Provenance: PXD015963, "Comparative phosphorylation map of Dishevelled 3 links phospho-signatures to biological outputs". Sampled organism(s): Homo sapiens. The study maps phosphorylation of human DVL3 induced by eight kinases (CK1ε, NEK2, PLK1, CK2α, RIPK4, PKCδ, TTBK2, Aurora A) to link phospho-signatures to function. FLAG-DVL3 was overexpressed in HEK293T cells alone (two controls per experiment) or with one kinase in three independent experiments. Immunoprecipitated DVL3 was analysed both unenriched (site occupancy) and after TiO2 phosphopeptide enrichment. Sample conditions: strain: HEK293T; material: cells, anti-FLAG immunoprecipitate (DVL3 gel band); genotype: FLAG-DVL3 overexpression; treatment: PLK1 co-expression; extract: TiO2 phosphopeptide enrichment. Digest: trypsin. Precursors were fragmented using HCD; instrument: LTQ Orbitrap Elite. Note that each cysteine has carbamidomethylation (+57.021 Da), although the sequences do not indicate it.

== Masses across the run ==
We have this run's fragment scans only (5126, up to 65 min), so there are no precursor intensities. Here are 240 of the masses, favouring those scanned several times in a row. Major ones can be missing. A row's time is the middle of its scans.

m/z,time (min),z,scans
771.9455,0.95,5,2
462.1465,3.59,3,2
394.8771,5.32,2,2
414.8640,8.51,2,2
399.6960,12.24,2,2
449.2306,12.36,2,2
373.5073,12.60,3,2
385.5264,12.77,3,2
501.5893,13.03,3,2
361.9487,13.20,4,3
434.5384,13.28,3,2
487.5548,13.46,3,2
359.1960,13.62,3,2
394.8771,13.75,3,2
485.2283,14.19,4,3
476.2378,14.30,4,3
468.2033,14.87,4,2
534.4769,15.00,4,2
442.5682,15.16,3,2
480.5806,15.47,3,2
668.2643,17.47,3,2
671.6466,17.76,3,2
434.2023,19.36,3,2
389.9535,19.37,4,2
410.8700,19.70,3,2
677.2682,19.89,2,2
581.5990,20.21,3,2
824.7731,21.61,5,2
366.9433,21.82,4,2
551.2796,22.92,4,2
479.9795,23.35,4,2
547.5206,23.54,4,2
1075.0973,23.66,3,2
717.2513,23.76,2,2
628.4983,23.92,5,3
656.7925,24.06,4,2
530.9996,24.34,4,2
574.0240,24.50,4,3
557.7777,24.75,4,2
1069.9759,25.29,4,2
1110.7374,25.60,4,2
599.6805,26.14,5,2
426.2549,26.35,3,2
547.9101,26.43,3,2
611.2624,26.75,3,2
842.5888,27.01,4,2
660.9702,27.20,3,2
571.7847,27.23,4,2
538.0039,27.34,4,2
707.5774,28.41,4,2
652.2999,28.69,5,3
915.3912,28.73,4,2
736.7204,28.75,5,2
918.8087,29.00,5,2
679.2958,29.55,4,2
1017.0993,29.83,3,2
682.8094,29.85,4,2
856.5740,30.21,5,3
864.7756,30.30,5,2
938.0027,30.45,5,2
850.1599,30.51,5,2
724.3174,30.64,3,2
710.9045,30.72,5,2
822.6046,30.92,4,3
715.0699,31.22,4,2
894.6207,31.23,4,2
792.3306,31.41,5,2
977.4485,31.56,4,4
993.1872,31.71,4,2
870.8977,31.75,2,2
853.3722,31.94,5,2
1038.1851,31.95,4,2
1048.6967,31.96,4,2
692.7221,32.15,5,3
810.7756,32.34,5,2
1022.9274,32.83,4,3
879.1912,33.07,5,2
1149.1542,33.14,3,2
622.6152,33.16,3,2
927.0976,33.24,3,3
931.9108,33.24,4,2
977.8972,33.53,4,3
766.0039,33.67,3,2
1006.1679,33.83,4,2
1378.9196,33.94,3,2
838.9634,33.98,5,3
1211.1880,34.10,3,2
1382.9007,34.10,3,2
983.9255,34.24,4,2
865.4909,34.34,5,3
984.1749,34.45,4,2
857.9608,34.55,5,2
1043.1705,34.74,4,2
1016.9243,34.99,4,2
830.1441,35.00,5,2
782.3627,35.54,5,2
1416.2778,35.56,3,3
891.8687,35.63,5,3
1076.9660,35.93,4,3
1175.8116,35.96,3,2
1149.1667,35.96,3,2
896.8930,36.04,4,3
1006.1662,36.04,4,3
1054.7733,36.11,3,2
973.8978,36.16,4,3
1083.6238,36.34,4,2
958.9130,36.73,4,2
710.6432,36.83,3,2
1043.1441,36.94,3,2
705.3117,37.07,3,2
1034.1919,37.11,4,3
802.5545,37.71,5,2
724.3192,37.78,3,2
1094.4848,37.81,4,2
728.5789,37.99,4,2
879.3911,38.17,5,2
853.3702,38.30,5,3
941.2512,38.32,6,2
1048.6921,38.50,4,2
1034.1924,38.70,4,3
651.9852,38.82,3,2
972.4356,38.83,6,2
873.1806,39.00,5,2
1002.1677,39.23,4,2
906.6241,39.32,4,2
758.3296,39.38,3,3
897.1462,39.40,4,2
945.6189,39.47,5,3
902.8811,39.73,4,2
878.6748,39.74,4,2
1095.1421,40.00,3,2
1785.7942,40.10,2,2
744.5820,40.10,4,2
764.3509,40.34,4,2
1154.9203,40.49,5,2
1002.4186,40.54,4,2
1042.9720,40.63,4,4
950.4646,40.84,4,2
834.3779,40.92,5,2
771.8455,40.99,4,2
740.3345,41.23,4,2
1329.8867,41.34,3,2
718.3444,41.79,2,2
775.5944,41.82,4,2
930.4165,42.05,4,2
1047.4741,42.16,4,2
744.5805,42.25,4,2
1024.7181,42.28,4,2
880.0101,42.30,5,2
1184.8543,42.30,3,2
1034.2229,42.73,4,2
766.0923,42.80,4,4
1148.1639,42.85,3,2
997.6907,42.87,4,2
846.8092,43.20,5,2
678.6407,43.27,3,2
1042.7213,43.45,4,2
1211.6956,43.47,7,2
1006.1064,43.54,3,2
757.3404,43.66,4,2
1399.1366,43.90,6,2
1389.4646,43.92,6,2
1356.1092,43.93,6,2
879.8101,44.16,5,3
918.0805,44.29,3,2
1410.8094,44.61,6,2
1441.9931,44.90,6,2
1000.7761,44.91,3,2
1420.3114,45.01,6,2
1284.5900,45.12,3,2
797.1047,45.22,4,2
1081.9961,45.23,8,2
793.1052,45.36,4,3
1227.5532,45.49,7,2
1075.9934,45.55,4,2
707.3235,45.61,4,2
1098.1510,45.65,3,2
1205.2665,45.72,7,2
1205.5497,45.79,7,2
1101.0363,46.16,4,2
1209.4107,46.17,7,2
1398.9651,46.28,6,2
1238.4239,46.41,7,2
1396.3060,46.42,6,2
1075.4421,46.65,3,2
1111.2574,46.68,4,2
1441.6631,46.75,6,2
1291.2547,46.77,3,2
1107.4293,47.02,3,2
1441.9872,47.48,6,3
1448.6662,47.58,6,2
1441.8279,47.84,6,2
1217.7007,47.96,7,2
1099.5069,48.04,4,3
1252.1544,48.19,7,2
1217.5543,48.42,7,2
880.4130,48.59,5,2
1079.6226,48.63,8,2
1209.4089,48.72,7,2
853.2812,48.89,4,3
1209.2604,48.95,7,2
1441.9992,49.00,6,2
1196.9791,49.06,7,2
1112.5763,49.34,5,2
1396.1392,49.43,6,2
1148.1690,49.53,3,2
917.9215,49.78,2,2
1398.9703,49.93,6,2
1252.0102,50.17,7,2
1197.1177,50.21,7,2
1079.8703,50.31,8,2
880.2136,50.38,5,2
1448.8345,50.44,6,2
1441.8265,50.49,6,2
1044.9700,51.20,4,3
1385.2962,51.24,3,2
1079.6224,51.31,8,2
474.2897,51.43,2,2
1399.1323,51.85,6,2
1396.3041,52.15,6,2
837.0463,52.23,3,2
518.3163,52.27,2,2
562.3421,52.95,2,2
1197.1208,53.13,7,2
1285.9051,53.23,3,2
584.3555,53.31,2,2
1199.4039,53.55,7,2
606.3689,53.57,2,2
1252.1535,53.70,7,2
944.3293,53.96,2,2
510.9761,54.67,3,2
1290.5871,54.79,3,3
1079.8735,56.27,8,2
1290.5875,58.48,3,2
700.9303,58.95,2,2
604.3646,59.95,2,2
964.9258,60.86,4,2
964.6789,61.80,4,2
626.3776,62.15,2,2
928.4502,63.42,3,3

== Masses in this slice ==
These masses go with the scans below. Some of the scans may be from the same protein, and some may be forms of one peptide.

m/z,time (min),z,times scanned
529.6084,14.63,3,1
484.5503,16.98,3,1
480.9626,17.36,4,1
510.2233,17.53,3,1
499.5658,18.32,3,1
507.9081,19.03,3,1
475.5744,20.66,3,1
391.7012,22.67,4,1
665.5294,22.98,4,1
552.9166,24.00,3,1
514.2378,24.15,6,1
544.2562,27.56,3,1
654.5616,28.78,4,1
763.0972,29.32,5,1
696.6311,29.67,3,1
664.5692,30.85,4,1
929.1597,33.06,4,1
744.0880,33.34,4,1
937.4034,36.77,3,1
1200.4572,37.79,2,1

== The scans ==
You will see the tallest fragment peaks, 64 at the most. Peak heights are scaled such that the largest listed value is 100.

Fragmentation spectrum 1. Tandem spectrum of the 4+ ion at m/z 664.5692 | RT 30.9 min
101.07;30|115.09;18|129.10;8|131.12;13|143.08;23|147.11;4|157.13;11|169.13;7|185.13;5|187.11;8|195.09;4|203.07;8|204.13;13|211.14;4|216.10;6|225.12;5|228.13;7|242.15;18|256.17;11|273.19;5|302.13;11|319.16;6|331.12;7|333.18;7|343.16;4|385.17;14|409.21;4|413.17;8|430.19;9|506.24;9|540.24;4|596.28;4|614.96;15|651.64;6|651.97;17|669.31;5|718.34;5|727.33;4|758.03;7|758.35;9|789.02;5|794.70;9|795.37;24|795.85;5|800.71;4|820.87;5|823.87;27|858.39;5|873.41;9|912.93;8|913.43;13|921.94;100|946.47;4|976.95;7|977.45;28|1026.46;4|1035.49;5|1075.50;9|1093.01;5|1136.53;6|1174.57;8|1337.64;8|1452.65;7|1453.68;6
Annotation: 147.11 y1 | 204.13 y2 | 333.18 y3 | 718.34 y6 | 409.21 y7^2 | 946.47 y8 | 1075.50 y9 | 1174.57 y10 | 1337.64 y11 | 669.31 y11^2 | 1452.65 y12 | 795.37 y13^2 | 823.87 y14^2 | 873.41 y15^2 | 921.94 y16^2 | 614.96 y16^3 | 1035.49 y18^2 | 1093.01 y19^2 | 1136.53 y20^2 | 758.03 y20^3 | 800.71 y21^3 | 143.08 b2 | 256.17 b3 | 129.10 y1-H2O | 187.11 y2-NH3 | 430.19 y4-H2O | 912.93 y16-H2O^2 | 913.43 y16-NH3^2 | 976.95 y17-H2O^2 | 977.45 y17-NH3^2 | 115.09 a2 | 157.13 internal AL-CO | 185.13 internal AL | 195.09 internal GH | 203.07 internal SD | 216.10 internal QS | 228.13 internal VQ | 242.15 internal LQ | 302.13 internal SDV | 331.12 internal QSD | 343.16 internal DVQ | 506.24 internal PVGHD | 101.07 immonium Q
Peptide: AALQSDVQPVGHDYVEEVRNDEGK (prob. 99%)
Protein: Zinc finger RNA-binding protein (ZFR, Q96KR1)

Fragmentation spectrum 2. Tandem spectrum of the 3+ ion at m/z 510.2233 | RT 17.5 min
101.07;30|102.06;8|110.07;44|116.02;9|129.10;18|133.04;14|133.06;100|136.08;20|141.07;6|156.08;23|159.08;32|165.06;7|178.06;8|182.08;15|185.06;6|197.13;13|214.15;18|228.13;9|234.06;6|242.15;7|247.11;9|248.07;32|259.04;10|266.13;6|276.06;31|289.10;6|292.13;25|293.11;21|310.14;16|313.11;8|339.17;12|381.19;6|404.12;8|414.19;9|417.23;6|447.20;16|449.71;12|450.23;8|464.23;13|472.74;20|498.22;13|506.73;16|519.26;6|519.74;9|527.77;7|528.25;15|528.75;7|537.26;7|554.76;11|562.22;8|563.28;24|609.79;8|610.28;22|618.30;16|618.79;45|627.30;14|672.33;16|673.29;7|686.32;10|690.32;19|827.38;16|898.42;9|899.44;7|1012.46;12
Annotation: 182.08 y1 | 310.14 y2 | 447.20 y3 | 562.22 y4 | 690.32 y5 | 827.38 y6 | 414.19 y6^2 | 898.42 y7 | 449.71 y7^2 | 1012.46 y8 | 506.73 y8^2 | 563.28 y9^2 | 627.30 y10^2 | 276.06 b2 | 404.12 b3 | 292.13 y2-H2O | 293.11 y2-NH3 | 673.29 y5-NH3 | 498.22 y8-NH3^2 | 554.76 y9-NH3^2 | 618.30 y10-H2O^2 | 618.79 y10-NH3^2 | 248.07 a2 | 214.15 internal QL-CO | 228.13 internal LN | 242.15 internal QL | 266.13 internal HQ | 289.10 internal CQ | 381.19 internal HKD | 101.07 immonium Q | 110.07 immonium H | 133.04 immonium C(cam) | 136.08 immonium Y
Peptide: DCQLNAHKDHQY (prob. 99%)
Protein: Transcription intermediary factor 1-beta (TRIM28, Q13263)

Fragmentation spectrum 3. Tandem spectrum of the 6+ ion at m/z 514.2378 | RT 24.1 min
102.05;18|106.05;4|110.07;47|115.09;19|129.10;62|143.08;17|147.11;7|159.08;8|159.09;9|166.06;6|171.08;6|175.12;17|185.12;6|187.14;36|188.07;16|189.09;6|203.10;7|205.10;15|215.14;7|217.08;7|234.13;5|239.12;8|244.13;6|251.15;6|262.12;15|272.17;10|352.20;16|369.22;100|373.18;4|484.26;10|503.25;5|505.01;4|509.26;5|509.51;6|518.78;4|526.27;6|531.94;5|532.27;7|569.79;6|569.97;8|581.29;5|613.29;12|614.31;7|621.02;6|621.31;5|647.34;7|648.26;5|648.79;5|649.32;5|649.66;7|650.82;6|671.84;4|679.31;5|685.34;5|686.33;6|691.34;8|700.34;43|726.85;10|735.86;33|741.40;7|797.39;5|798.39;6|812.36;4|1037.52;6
Annotation: 175.12 y1 | 272.17 y2 | 369.22 y3 | 185.12 y3^2 | 484.26 y4 | 613.29 y5 | 741.40 y6 | 685.34 y12^2 | 797.39 y14^2 | 215.14 b2 | 352.20 b3 | 1037.52 y9-NH3 | 518.78 y9-H2O^2 | 679.31 b6-H2O | 187.14 a2 | 373.18 internal KED | 102.05 immonium E | 110.07 immonium H
Peptide: TLHTEDTDHQHTASHGEEEALKEDPPR (prob. 90%)
Protein: GATOR2 complex protein WDR59 (WDR59, Q6PJI9)

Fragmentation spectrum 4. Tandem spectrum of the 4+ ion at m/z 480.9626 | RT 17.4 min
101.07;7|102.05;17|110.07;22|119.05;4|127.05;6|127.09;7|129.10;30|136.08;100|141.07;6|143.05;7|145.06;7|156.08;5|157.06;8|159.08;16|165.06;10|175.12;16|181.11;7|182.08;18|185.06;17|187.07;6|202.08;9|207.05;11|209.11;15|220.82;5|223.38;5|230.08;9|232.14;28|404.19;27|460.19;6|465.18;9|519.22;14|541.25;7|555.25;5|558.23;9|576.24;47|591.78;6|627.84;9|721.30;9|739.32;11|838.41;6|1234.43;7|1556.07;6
Annotation: 175.12 y1 | 232.14 y2 | 404.19 y4 | 519.22 y5 | 576.24 y6 | 209.11 b2 | 739.32 b7 | 838.41 b8 | 541.25 b10^2 | 591.78 b11^2 | 558.23 y6-H2O | 721.30 y7-H2O | 181.11 a2 | 127.05 internal GS-H2O | 145.06 internal GS | 230.08 internal GDG | 102.05 immonium E | 110.07 immonium H | 136.08 immonium Y
Peptide: AHGSKEEVNETYGDGDGR (prob. 99%)
Protein: Arf-GAP with GTPase, ANK repeat and PH domain-containing protein 3 (AGAP3, Q96P47)

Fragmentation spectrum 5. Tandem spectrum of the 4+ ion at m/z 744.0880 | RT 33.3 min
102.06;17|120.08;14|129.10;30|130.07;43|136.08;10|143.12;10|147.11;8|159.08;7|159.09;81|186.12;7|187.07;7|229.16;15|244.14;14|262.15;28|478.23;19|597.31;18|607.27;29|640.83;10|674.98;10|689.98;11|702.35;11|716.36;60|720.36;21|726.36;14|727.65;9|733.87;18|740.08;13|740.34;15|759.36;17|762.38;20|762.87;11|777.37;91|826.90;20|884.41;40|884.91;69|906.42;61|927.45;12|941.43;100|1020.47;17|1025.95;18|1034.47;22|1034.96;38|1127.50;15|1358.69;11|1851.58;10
Annotation: 262.15 y2 | 478.23 y4 | 607.27 y5 | 720.36 y6 | 777.37 y7 | 906.42 y8 | 159.08 b2 | 597.31 b11^2 | 640.83 b12^2 | 733.87 b13^2 | 762.38 b14^2 | 826.90 b15^2 | 884.41 b16^2 | 941.43 b17^2 | 1034.47 b18^2 | 689.98 b18^3 | 1127.50 b20^2 | 244.14 y2-H2O | 702.35 y6-H2O | 759.36 y7-H2O | 1025.95 b18-NH3^2 | 187.07 internal GE | 102.06 immonium E | 159.09 immonium W | 884.91 b16^2+i
Peptide: SARPSTQPRPDSWGEDNWEGLETDSR (prob. 99%)
Protein: N-terminal kinase-like protein (SCYL1, Q96KG9)

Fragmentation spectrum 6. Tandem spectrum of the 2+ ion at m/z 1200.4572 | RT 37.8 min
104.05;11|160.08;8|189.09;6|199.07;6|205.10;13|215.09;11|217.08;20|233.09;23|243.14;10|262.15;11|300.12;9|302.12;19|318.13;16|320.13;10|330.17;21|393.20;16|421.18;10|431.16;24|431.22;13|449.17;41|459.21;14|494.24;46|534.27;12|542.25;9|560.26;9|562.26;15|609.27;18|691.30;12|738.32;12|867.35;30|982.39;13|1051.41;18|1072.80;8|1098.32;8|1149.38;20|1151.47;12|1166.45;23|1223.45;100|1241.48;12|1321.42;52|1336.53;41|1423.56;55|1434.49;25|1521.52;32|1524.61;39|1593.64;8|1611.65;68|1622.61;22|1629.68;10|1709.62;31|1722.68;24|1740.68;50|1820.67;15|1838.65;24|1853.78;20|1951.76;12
Annotation: 262.15 y2 | 393.20 y3 | 494.24 y4 | 609.27 y5 | 738.32 y6 | 867.35 y7 | 982.39 y8 | 1149.38 y9 | 1321.42 y11 | 1434.49 y12 | 1521.52 y13 | 1622.61 y14 | 1709.62 y15 | 1838.65 y16 | 1951.76 y17 | 233.09 b2 | 320.13 b3 | 449.17 b4 | 562.26 b5 | 691.30 b6 | 1051.41 y9-H3PO4 | 1166.45 y10-H3PO4 | 1223.45 y11-H3PO4 | 1336.53 y12-H3PO4 | 1423.56 y13-H3PO4 | 1524.61 y14-H3PO4 | 1611.65 y15-H3PO4 | 1740.68 y16-H3PO4 | 1820.67 y16-H2O | 1853.78 y17-H3PO4 | 215.09 b2-H2O | 302.12 b3-H2O | 431.16 b4-H2O | 205.10 a2 | 421.18 a4 | 534.27 a5 | 1151.47 prec-H3PO4^2 | 189.09 internal TS | 199.07 internal SE-H2O | 217.08 internal SE | 243.14 internal EL | 300.12 internal TSE-H2O | 318.13 internal TSE | 330.17 internal SEL | 431.22 internal TSEL | 459.21 internal SELE | 104.05 immonium M
Peptide: MTSELESTSLGDS[+79.9663]DEEDTMSR (prob. 99%)
Protein: Segment polarity protein dishevelled homolog DVL-2 (DVL2, O14641)

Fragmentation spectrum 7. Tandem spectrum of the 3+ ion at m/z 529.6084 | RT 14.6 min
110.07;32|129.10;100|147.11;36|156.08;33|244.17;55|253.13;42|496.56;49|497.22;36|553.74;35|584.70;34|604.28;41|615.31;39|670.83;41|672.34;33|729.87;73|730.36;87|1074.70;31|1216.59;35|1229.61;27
Annotation: 147.11 y1 | 244.17 y2 | 1229.61 y10 | 729.87 y12^2 | 615.31 b5 | 672.34 b6 | 129.10 y1-H2O | 670.83 y11-NH3^2 | 730.36 y12^2+i
Peptide: KTQQEGEEREKPK (prob. 99%)
Protein: Nucleolar protein 14 (NOP14, P78316)

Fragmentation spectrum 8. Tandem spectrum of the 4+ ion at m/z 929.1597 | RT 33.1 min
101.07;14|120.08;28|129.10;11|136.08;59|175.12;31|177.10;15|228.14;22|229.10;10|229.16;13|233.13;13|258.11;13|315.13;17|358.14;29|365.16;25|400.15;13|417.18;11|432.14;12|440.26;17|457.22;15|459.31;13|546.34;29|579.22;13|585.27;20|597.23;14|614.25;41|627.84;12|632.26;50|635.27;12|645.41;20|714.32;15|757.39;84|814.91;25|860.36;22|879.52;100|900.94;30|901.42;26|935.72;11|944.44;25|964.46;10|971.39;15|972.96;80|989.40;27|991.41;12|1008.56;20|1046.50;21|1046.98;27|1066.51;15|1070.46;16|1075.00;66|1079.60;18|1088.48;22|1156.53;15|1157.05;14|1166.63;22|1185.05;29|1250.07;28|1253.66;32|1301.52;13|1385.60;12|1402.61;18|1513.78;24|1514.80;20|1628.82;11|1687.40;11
Annotation: 175.12 y1 | 459.31 y4 | 546.34 y5 | 645.41 y6 | 879.52 y8 | 440.26 y8^2 | 1008.56 y9 | 1079.60 y10 | 1166.63 y11 | 1253.66 y12 | 1513.78 y14 | 757.39 y14^2 | 1628.82 y15 | 814.91 y15^2 | 900.94 y17^2 | 944.44 y18^2 | 972.96 y19^2 | 1046.50 y20^2 | 1075.00 y21^2 | 1156.53 y22^2 | 1185.05 y23^2 | 417.18 b5 | 632.26 b7 | 860.36 b9 | 989.40 b10 | 1088.48 b11 | 1402.61 b14 | 964.46 y19-NH3^2 | 1066.51 y21-NH3^2 | 400.15 b5-NH3 | 614.25 b7-H2O | 971.39 b10-H2O | 1070.46 b11-H2O | 101.07 a1 | 228.14 internal VQ | 229.10 internal PM | 258.11 internal QE | 315.13 internal QEG | 358.14 internal PME | 585.27 internal PMEVQ | 635.27 internal PYSSAE | 120.08 immonium F | 136.08 immonium Y
Peptide: QGSGSSQPMEVQEGYGFGSGDDPYSSAEPHVSGVKR (prob. 99%)
Protein: Transcription intermediary factor 1-beta (TRIM28, Q13263)

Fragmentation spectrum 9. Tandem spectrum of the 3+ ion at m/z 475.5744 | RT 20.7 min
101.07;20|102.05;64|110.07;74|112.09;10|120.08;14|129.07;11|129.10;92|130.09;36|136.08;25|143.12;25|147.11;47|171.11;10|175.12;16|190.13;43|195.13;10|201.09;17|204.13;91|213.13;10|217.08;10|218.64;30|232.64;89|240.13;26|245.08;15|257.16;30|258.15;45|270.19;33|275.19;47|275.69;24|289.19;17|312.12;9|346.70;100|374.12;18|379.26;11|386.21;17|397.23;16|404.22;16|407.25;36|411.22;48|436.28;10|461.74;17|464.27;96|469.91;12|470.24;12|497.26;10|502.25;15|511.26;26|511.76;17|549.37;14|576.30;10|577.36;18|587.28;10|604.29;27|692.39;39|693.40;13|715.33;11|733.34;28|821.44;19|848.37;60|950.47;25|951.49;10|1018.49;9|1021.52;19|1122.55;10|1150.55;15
Annotation: 147.11 y1 | 404.22 y3 | 604.29 y5 | 733.34 y6 | 848.37 y7 | 270.19 b2 | 407.25 b3 | 204.13 b3^2 | 464.27 b4 | 232.64 b4^2 | 577.36 b5 | 289.19 b5^2 | 692.39 b6 | 346.70 b6^2 | 821.44 b7 | 411.22 b7^2 | 950.47 b8 | 1021.52 b9 | 511.26 b9^2 | 1150.55 b10 | 129.10 y1-H2O | 130.09 y1-NH3 | 257.16 y2-H2O | 258.15 y2-NH3 | 386.21 y3-H2O | 587.28 y5-NH3 | 715.33 y6-H2O | 195.13 b3-H2O^2 | 502.25 b9-H2O^2 | 379.26 a3 | 1122.55 a10 | 469.91 prec-NH3^3 | 143.12 internal GL-CO | 171.11 internal GL | 201.09 internal EA | 101.07 immonium Q | 102.05 immonium E | 110.07 immonium H | 112.09 immonium R-NH3 | 470.24 prec-NH3^3+i
Peptide: RLHGLDEEAEQK (prob. 99%)
Protein: DNA replication licensing factor MCM4 (MCM4, P33991)

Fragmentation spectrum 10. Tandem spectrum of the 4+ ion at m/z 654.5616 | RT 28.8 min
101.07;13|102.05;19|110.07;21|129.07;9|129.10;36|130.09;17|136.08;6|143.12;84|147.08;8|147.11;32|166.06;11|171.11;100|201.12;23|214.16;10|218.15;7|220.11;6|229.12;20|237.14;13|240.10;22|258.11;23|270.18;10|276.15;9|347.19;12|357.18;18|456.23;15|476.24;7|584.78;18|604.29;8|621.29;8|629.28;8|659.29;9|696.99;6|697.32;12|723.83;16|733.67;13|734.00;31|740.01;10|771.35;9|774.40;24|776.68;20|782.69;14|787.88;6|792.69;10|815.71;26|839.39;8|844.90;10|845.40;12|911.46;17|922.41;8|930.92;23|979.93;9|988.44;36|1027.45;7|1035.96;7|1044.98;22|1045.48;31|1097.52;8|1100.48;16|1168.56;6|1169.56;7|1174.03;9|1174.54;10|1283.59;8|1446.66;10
Annotation: 147.11 y1 | 276.15 y2 | 347.19 y3 | 476.24 y4 | 604.29 y5 | 774.40 y7 | 911.46 y8 | 456.23 y8^2 | 1097.52 y10 | 1168.56 y11 | 584.78 y11^2 | 1283.59 y12 | 1446.66 y13 | 723.83 y13^2 | 787.88 y14^2 | 844.90 y15^2 | 930.92 y17^2 | 988.44 y18^2 | 659.29 y18^3 | 1044.98 y19^2 | 696.99 y19^3 | 782.69 y21^3 | 815.71 y22^3 | 839.39 y23^3 | 171.11 b2 | 270.18 b3 | 129.10 y1-H2O | 130.09 y1-NH3 | 922.41 y17-NH3^2 | 1035.96 y19-H2O^2 | 1100.48 y20-NH3^2 | 143.12 a2 | 129.07 internal AG | 201.12 internal VE-CO | 229.12 internal VE | 240.10 internal EQ-H2O | 258.11 internal EQ | 357.18 internal VEQ | 101.07 immonium Q | 102.05 immonium E | 110.07 immonium H | 136.08 immonium Y | 697.32 y19^3+i | 845.40 y15^2+i | 1045.48 y19^2+i | 1169.56 y11+i
Peptide: VAVEQLDGDNKYDAGEHGLQEAEK (prob. 99%)
Protein: Ubiquitin carboxyl-terminal hydrolase 7 (USP7, Q93009)

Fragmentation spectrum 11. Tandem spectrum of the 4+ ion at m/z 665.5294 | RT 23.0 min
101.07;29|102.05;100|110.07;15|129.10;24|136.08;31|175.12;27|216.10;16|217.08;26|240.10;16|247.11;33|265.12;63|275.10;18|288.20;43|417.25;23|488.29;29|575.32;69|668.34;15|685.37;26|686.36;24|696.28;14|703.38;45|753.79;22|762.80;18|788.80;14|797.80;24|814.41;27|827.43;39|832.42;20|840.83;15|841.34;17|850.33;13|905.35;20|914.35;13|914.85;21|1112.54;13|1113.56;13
Annotation: 175.12 y1 | 288.20 y2 | 417.25 y3 | 488.29 y4 | 575.32 y5 | 703.38 y6 | 832.42 y7 | 762.80 b13^2 | 914.35 b16^2 | 685.37 y6-H2O | 814.41 y7-H2O | 275.10 b2-H2O | 696.28 b12-H2O^2 | 753.79 b13-H2O^2 | 797.80 b14-NH3^2 | 840.83 b15-H2O^2 | 905.35 b16-H2O^2 | 102.05 a1 | 265.12 a2 | 216.10 internal SQ | 217.08 internal SE | 101.07 immonium Q | 110.07 immonium H | 136.08 immonium Y | 841.34 b15-H2O^2+i | 914.85 b16^2+i
Peptide: EYGSQEGKHDYDDSSEEQSAEIR (prob. 90%)
Protein: Isoform 3 of RNA-binding protein 10 (RBM10, P98175-3)

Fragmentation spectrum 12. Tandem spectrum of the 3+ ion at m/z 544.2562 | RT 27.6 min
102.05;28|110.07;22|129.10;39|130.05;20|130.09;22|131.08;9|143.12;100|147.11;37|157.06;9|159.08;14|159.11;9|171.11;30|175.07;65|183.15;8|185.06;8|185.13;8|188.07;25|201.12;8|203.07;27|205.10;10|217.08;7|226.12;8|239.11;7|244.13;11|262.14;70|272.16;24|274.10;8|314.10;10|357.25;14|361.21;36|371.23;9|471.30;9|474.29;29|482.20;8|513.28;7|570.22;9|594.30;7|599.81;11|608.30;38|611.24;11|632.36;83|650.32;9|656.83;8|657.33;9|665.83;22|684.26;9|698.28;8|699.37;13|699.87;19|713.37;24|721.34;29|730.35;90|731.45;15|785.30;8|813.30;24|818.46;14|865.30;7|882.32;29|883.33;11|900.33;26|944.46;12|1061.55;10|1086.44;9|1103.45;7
Annotation: 147.11 y1 | 262.14 y2 | 361.21 y3 | 474.29 y4 | 632.36 y6 | 818.46 y8 | 1061.55 y10 | 599.81 y11^2 | 203.07 b2 | 570.22 b5 | 684.26 b6 | 813.30 b7 | 900.33 b8 | 1086.44 b10 | 129.10 y1-H2O | 130.09 y1-NH3 | 244.13 y2-H2O | 185.06 b2-H2O | 314.10 b3-H2O | 882.32 b8-H2O | 175.07 a2 | 785.30 a7 | 131.08 internal SA-CO | 159.08 internal SA | 185.13 internal AL | 217.08 internal SE | 239.11 internal TH | 272.16 internal SAL | 371.23 internal VSAL | 482.20 internal ETHN | 102.05 immonium E | 110.07 immonium H
Peptide: DSETHNESVSALVDK (prob. 99%)
Protein: Condensin complex subunit 2 (NCAPH, Q15003)

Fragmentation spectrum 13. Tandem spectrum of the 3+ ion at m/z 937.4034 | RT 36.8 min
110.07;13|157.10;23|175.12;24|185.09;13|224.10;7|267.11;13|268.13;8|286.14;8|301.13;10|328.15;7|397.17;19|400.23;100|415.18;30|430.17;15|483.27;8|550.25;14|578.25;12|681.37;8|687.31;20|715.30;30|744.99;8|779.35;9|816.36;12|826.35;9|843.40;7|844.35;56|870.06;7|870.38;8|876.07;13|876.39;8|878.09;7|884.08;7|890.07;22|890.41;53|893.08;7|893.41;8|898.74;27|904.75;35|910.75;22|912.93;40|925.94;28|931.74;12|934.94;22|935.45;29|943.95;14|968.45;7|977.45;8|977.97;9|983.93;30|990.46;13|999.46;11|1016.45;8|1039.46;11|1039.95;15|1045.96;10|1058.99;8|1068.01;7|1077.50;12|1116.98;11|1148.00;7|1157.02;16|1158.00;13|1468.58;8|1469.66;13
Annotation: 175.12 y1 | 400.23 y3 | 779.35 y6 | 935.45 y7 | 983.93 y15^2 | 1116.98 y17^2 | 185.09 b2 | 286.14 b3 | 415.18 b4 | 578.25 b5 | 715.30 b6 | 844.35 b7 | 1468.58 b12 | 1016.45 b16^2 | 483.27 y4-H3PO4 | 681.37 y6-H3PO4 | 934.94 y15-H3PO4^2 | 999.46 y16-H3PO4^2 | 1039.95 y16-NH3^2 | 1068.01 y17-H3PO4^2 | 268.13 b3-H2O | 397.17 b4-H2O | 826.35 b7-H2O | 157.10 a2 | 550.25 a5 | 687.31 a6 | 816.36 a7 | 904.75 prec-H3PO4^3 | 267.11 internal HE | 301.13 internal YH | 328.15 internal PTE | 430.17 internal EYH | 110.07 immonium H
Peptide: SPTEYHEPVY[+79.9663]ANPFYRPTT[+79.9663]PQR (prob. 90%) or SPTEYHEPVYANPFY[+79.9663]RPTT[+79.9663]PQR (prob. 5%)
Localization is not certain.
Protein: Palmdelphin (PALMD, Q9NP74)

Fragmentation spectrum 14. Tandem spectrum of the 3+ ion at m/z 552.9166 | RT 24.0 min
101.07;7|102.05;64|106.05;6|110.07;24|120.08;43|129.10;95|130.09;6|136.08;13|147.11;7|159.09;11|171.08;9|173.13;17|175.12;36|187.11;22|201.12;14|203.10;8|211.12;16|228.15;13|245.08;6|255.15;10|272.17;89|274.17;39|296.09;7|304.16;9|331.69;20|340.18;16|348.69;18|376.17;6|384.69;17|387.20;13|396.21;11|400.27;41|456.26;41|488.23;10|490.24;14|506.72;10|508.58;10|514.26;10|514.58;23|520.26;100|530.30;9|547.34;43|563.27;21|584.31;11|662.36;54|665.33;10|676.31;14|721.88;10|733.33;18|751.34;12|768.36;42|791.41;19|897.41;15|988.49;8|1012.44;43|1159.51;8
Annotation: 175.12 y1 | 272.17 y2 | 400.27 y3 | 547.34 y4 | 274.17 y4^2 | 662.36 y5 | 331.69 y5^2 | 791.41 y6 | 396.21 y6^2 | 228.15 b2 | 456.26 b4 | 584.31 b5 | 255.15 y2-NH3 | 530.30 y4-NH3 | 387.20 y6-H2O^2 | 488.23 y8-H3PO4^2 | 211.12 b2-NH3 | 768.36 b7-H3PO4 | 384.69 b7-H3PO4^2 | 897.41 b8-H3PO4 | 1012.44 b9-H3PO4 | 506.72 b9-H3PO4^2 | 1159.51 b10-H3PO4 | 520.26 prec-H3PO4^3 | 245.08 internal DE | 101.07 immonium Q | 102.05 immonium E | 120.08 immonium F
Peptide: ARLDQS[+79.9663]DEDFKPR (prob. 99%)
Protein: Chondroitin sulfate glucuronyltransferase (CHPF2, Q9P2E5)

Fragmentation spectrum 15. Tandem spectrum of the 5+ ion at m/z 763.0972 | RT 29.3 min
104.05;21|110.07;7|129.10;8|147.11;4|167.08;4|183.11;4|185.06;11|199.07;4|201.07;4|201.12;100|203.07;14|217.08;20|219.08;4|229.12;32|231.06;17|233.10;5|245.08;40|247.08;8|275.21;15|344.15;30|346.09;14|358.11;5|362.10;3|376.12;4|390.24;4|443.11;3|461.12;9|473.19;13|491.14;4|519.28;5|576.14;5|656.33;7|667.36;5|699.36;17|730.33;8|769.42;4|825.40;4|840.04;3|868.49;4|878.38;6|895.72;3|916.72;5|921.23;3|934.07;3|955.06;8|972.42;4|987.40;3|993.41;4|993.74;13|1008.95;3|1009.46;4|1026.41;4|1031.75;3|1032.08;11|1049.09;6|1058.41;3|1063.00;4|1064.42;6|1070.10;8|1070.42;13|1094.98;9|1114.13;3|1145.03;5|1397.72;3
Annotation: 147.11 y1 | 275.21 y2 | 390.24 y3 | 519.28 y4 | 656.33 y5 | 769.42 y6 | 868.49 y7 | 1397.72 y12 | 699.36 y12^2 | 825.40 y14^2 | 1008.95 y17^2 | 1094.98 y19^2 | 730.33 y19^3 | 840.04 y22^3 | 878.38 y23^3 | 916.72 y24^3 | 955.06 y25^3 | 993.41 y26^3 | 1031.75 y27^3 | 1070.10 y28^3 | 229.12 b2 | 344.15 b3 | 473.19 b4 | 129.10 y1-H2O | 667.36 y12-CH4SO^2 | 201.12 a2 | 203.07 internal DD-CO | 217.08 internal DE-CO | 219.08 internal MD-CO | 231.06 internal DD | 245.08 internal DE | 247.08 internal MD | 346.09 internal DDD | 358.11 internal DEM-H2O | 362.10 internal MDD | 376.12 internal DEM | 461.12 internal DDDD | 491.14 internal DEMD | 104.05 immonium M | 110.07 immonium H | 993.74 y26^3+i | 1032.08 y27^3+i
Peptide: DLDEMDDDDDDDDVGDHDDDHPGM[+15.9949]EVVLHEDKK (prob. 98%)
Protein: 116 kDa U5 small nuclear ribonucleoprotein component (EFTUD2, Q15029)

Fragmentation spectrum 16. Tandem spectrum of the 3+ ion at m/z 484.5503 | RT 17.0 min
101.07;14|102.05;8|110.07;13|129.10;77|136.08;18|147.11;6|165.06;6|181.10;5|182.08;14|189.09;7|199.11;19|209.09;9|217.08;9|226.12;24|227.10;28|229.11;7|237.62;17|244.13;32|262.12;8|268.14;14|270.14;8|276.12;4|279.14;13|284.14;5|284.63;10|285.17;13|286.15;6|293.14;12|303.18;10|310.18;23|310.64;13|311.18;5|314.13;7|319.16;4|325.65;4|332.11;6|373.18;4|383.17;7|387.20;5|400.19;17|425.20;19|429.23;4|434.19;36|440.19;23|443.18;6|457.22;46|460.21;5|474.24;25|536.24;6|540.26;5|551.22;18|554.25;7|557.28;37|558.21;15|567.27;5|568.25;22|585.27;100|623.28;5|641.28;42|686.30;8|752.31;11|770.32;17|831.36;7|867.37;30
Annotation: -
Peptide: unknown

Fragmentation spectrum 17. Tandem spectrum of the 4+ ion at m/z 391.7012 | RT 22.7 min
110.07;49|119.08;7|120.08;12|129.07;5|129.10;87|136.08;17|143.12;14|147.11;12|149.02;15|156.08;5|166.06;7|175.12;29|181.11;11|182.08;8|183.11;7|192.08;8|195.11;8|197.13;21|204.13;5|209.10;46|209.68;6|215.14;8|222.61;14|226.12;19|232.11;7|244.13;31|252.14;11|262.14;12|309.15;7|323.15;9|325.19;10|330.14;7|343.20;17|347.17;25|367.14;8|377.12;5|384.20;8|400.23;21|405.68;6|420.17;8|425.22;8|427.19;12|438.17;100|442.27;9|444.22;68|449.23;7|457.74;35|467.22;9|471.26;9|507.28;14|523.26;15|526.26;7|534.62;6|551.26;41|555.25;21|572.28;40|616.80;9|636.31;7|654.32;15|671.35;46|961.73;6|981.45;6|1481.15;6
Annotation: 175.12 y1 | 347.17 y3 | 444.22 y4 | 222.61 y4^2 | 572.28 y5 | 671.35 y6 | 400.23 y7^2 | 457.74 y8^2 | 507.28 y9^2 | 209.10 b2 | 323.15 b3 | 438.17 b4 | 551.26 b5 | 330.14 y3-NH3 | 427.19 y4-NH3 | 555.25 y5-NH3 | 654.32 y6-NH3 | 449.23 y8-NH3^2 | 420.17 b4-H2O | 181.11 a2 | 523.26 a5 | 226.12 internal QP | 244.13 internal DK | 325.19 internal VQP | 343.20 internal VDK | 367.14 internal HND | 442.27 internal VDKV | 471.26 internal DKVQ | 110.07 immonium H
Peptide: AHNDLVDKVQPGDR (prob. 99%)
Protein: DNA replication licensing factor MCM4 (MCM4, P33991)

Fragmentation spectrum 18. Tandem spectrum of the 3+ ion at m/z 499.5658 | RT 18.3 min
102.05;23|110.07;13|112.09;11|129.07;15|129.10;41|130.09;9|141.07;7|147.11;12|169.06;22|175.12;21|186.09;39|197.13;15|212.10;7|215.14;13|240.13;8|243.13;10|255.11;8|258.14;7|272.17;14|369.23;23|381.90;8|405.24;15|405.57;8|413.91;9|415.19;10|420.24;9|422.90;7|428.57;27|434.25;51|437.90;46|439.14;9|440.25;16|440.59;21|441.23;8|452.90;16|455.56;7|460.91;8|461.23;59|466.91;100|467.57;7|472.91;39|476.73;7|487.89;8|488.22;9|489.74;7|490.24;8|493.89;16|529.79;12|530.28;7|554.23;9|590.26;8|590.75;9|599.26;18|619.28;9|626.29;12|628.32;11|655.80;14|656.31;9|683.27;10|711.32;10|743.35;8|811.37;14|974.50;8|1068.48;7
Annotation: 147.11 y1 | 212.10 y3^2 | 554.23 y4 | 683.27 y5 | 811.37 y6 | 1068.48 y8 | 599.26 y9^2 | 655.80 y10^2 | 186.09 b2 | 129.10 y1-H2O | 130.09 y1-NH3 | 258.14 y2-H2O | 619.28 y5-CH4SO | 590.26 y9-H2O^2 | 590.75 y9-NH3^2 | 711.32 y11-NH3^2 | 169.06 b2-NH3 | 102.05 immonium E
Peptide: GQIEEQKEMM[+15.9949]EK with an M+1 precursor (prob. 50%) or GQIEEQKEM[+15.9949]MEK with an M+1 precursor (prob. 45%)
Localization is not certain.
Protein: Pre-mRNA-processing factor 6 (PRPF6, O94906)

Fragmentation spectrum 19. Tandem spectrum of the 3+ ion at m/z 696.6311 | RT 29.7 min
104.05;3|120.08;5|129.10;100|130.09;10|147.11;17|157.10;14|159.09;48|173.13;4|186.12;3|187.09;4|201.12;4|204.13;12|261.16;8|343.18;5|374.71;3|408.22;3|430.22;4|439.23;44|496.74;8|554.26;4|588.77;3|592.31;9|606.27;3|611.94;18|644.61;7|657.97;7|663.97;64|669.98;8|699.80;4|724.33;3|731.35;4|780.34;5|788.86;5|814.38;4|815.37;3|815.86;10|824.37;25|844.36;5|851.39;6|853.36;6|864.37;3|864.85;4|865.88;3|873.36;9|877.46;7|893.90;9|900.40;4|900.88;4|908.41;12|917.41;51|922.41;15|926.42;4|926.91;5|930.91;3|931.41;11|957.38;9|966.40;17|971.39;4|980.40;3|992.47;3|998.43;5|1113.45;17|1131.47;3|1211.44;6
Annotation: 147.11 y1 | 204.13 y2 | 261.16 y3 | 408.22 y4 | 592.31 y6 | 374.71 y7^2 | 877.46 y8 | 439.23 y8^2 | 496.74 y9^2 | 554.26 y10^2 | 873.36 y15^2 | 966.40 y16^2 | 157.10 b2 | 343.18 b3 | 814.38 b7 | 1211.44 b10 | 971.39 b17^2 | 130.09 y1-NH3 | 186.12 y2-H2O | 430.22 y8-H2O^2 | 588.77 y11-H3PO4^2 | 724.33 y13-H3PO4^2 | 788.86 y14-H3PO4^2 | 824.37 y15-H3PO4^2 | 864.85 y15-NH3^2 | 917.41 y16-H3PO4^2 | 998.43 b9-H3PO4 | 1113.45 b10-H3PO4 | 699.80 b12-H3PO4^2 | 893.90 b16-H3PO4^2 | 922.41 b17-H3PO4^2 | 129.10 a2 | 663.97 prec-H3PO4^3 | 120.08 immonium F | 159.09 immonium W
Peptide: GVWAERDS[+79.9663]DDERPSFGGK (prob. 99%)
Protein: Tuftelin-interacting protein 11 (TFIP11, Q9UBB9)

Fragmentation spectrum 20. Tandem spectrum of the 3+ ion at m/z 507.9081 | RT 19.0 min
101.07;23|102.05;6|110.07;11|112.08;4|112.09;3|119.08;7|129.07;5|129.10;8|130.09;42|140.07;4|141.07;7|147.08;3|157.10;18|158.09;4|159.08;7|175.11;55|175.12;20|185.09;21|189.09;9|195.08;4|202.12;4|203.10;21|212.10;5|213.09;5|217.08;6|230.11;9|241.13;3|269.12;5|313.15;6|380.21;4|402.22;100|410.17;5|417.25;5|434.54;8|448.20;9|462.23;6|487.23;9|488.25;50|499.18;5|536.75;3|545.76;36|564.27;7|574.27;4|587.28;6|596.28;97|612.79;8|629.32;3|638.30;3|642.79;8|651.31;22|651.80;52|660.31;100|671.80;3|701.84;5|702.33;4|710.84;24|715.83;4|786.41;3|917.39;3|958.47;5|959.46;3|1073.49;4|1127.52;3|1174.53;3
Annotation: 175.12 y1 | 417.25 y3 | 402.22 y6^2 | 488.25 y8^2 | 545.76 y9^2 | 596.28 y10^2 | 660.31 y11^2 | 710.84 y12^2 | 203.10 b2 | 158.09 y1-NH3 | 786.41 y6-NH3 | 1073.49 y9-NH3 | 1174.53 y10-NH3 | 587.28 y10-H2O^2 | 651.31 y11-H2O^2 | 651.80 y11-NH3^2 | 702.33 y12-NH3^2 | 185.09 b2-H2O | 313.15 b3-H2O | 175.11 a2 | 189.09 internal TD-CO | 202.12 internal TQ-CO | 212.10 internal TQ-H2O | 217.08 internal TD | 230.11 internal TQ | 101.07 immonium Q | 102.05 immonium E | 112.09 immonium R-NH3
Peptide: TTQTDGDTRELER (prob. 99%)
Protein: NF-X1-type zinc finger protein NFXL1 (NFXL1, Q6ZNB6)

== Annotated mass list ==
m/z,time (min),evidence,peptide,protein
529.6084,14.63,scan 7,KTQQEGEEREKPK,NOP14
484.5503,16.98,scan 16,unlabelled,-
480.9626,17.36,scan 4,AHGSKEEVNETYGDGDGR,AGAP3
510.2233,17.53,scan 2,DCQLNAHKDHQY,TRIM28
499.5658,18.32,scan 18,GQIEEQKEMM[+15.9949]EK with an M+1 precursor (site uncertain),PRPF6
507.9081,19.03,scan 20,TTQTDGDTRELER,NFXL1
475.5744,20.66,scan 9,RLHGLDEEAEQK,MCM4
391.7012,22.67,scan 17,AHNDLVDKVQPGDR,MCM4
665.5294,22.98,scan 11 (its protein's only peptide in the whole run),EYGSQEGKHDYDDSSEEQSAEIR,RBM10 (rests on one peptide)
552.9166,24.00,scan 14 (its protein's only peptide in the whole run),ARLDQS[+79.9663]DEDFKPR,CHPF2 (rests on one peptide)
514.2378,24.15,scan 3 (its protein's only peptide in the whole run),TLHTEDTDHQHTASHGEEEALKEDPPR,WDR59 (rests on one peptide)
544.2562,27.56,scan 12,DSETHNESVSALVDK,NCAPH
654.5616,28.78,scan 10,VAVEQLDGDNKYDAGEHGLQEAEK,USP7
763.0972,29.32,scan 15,DLDEMDDDDDDDDVGDHDDDHPGM[+15.9949]EVVLHEDKK,EFTUD2
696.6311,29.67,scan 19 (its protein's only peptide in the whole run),GVWAERDS[+79.9663]DDERPSFGGK,TFIP11 (rests on one peptide)
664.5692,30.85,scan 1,AALQSDVQPVGHDYVEEVRNDEGK,ZFR
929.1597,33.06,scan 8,QGSGSSQPMEVQEGYGFGSGDDPYSSAEPHVSGVKR,TRIM28
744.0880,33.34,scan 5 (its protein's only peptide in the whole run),SARPSTQPRPDSWGEDNWEGLETDSR,SCYL1 (rests on one peptide)
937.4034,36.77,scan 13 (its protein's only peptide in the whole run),SPTEYHEPVY[+79.9663]ANPFYRPTT[+79.9663]PQR (site uncertain),PALMD (rests on one peptide)
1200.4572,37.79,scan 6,MTSELESTSLGDS[+79.9663]DEEDTMSR,DVL2

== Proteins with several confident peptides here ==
- Scans 2 and 8: 2 peptides of Transcription intermediary factor 1-beta (TRIM28, Q13263). These scans cover residues 231-242 and 435-470 of its 835 residues.
- Scans 9 and 17: 2 peptides of DNA replication licensing factor MCM4 (MCM4, P33991). These scans cover residues 374-387 and 428-439 of its 863 residues.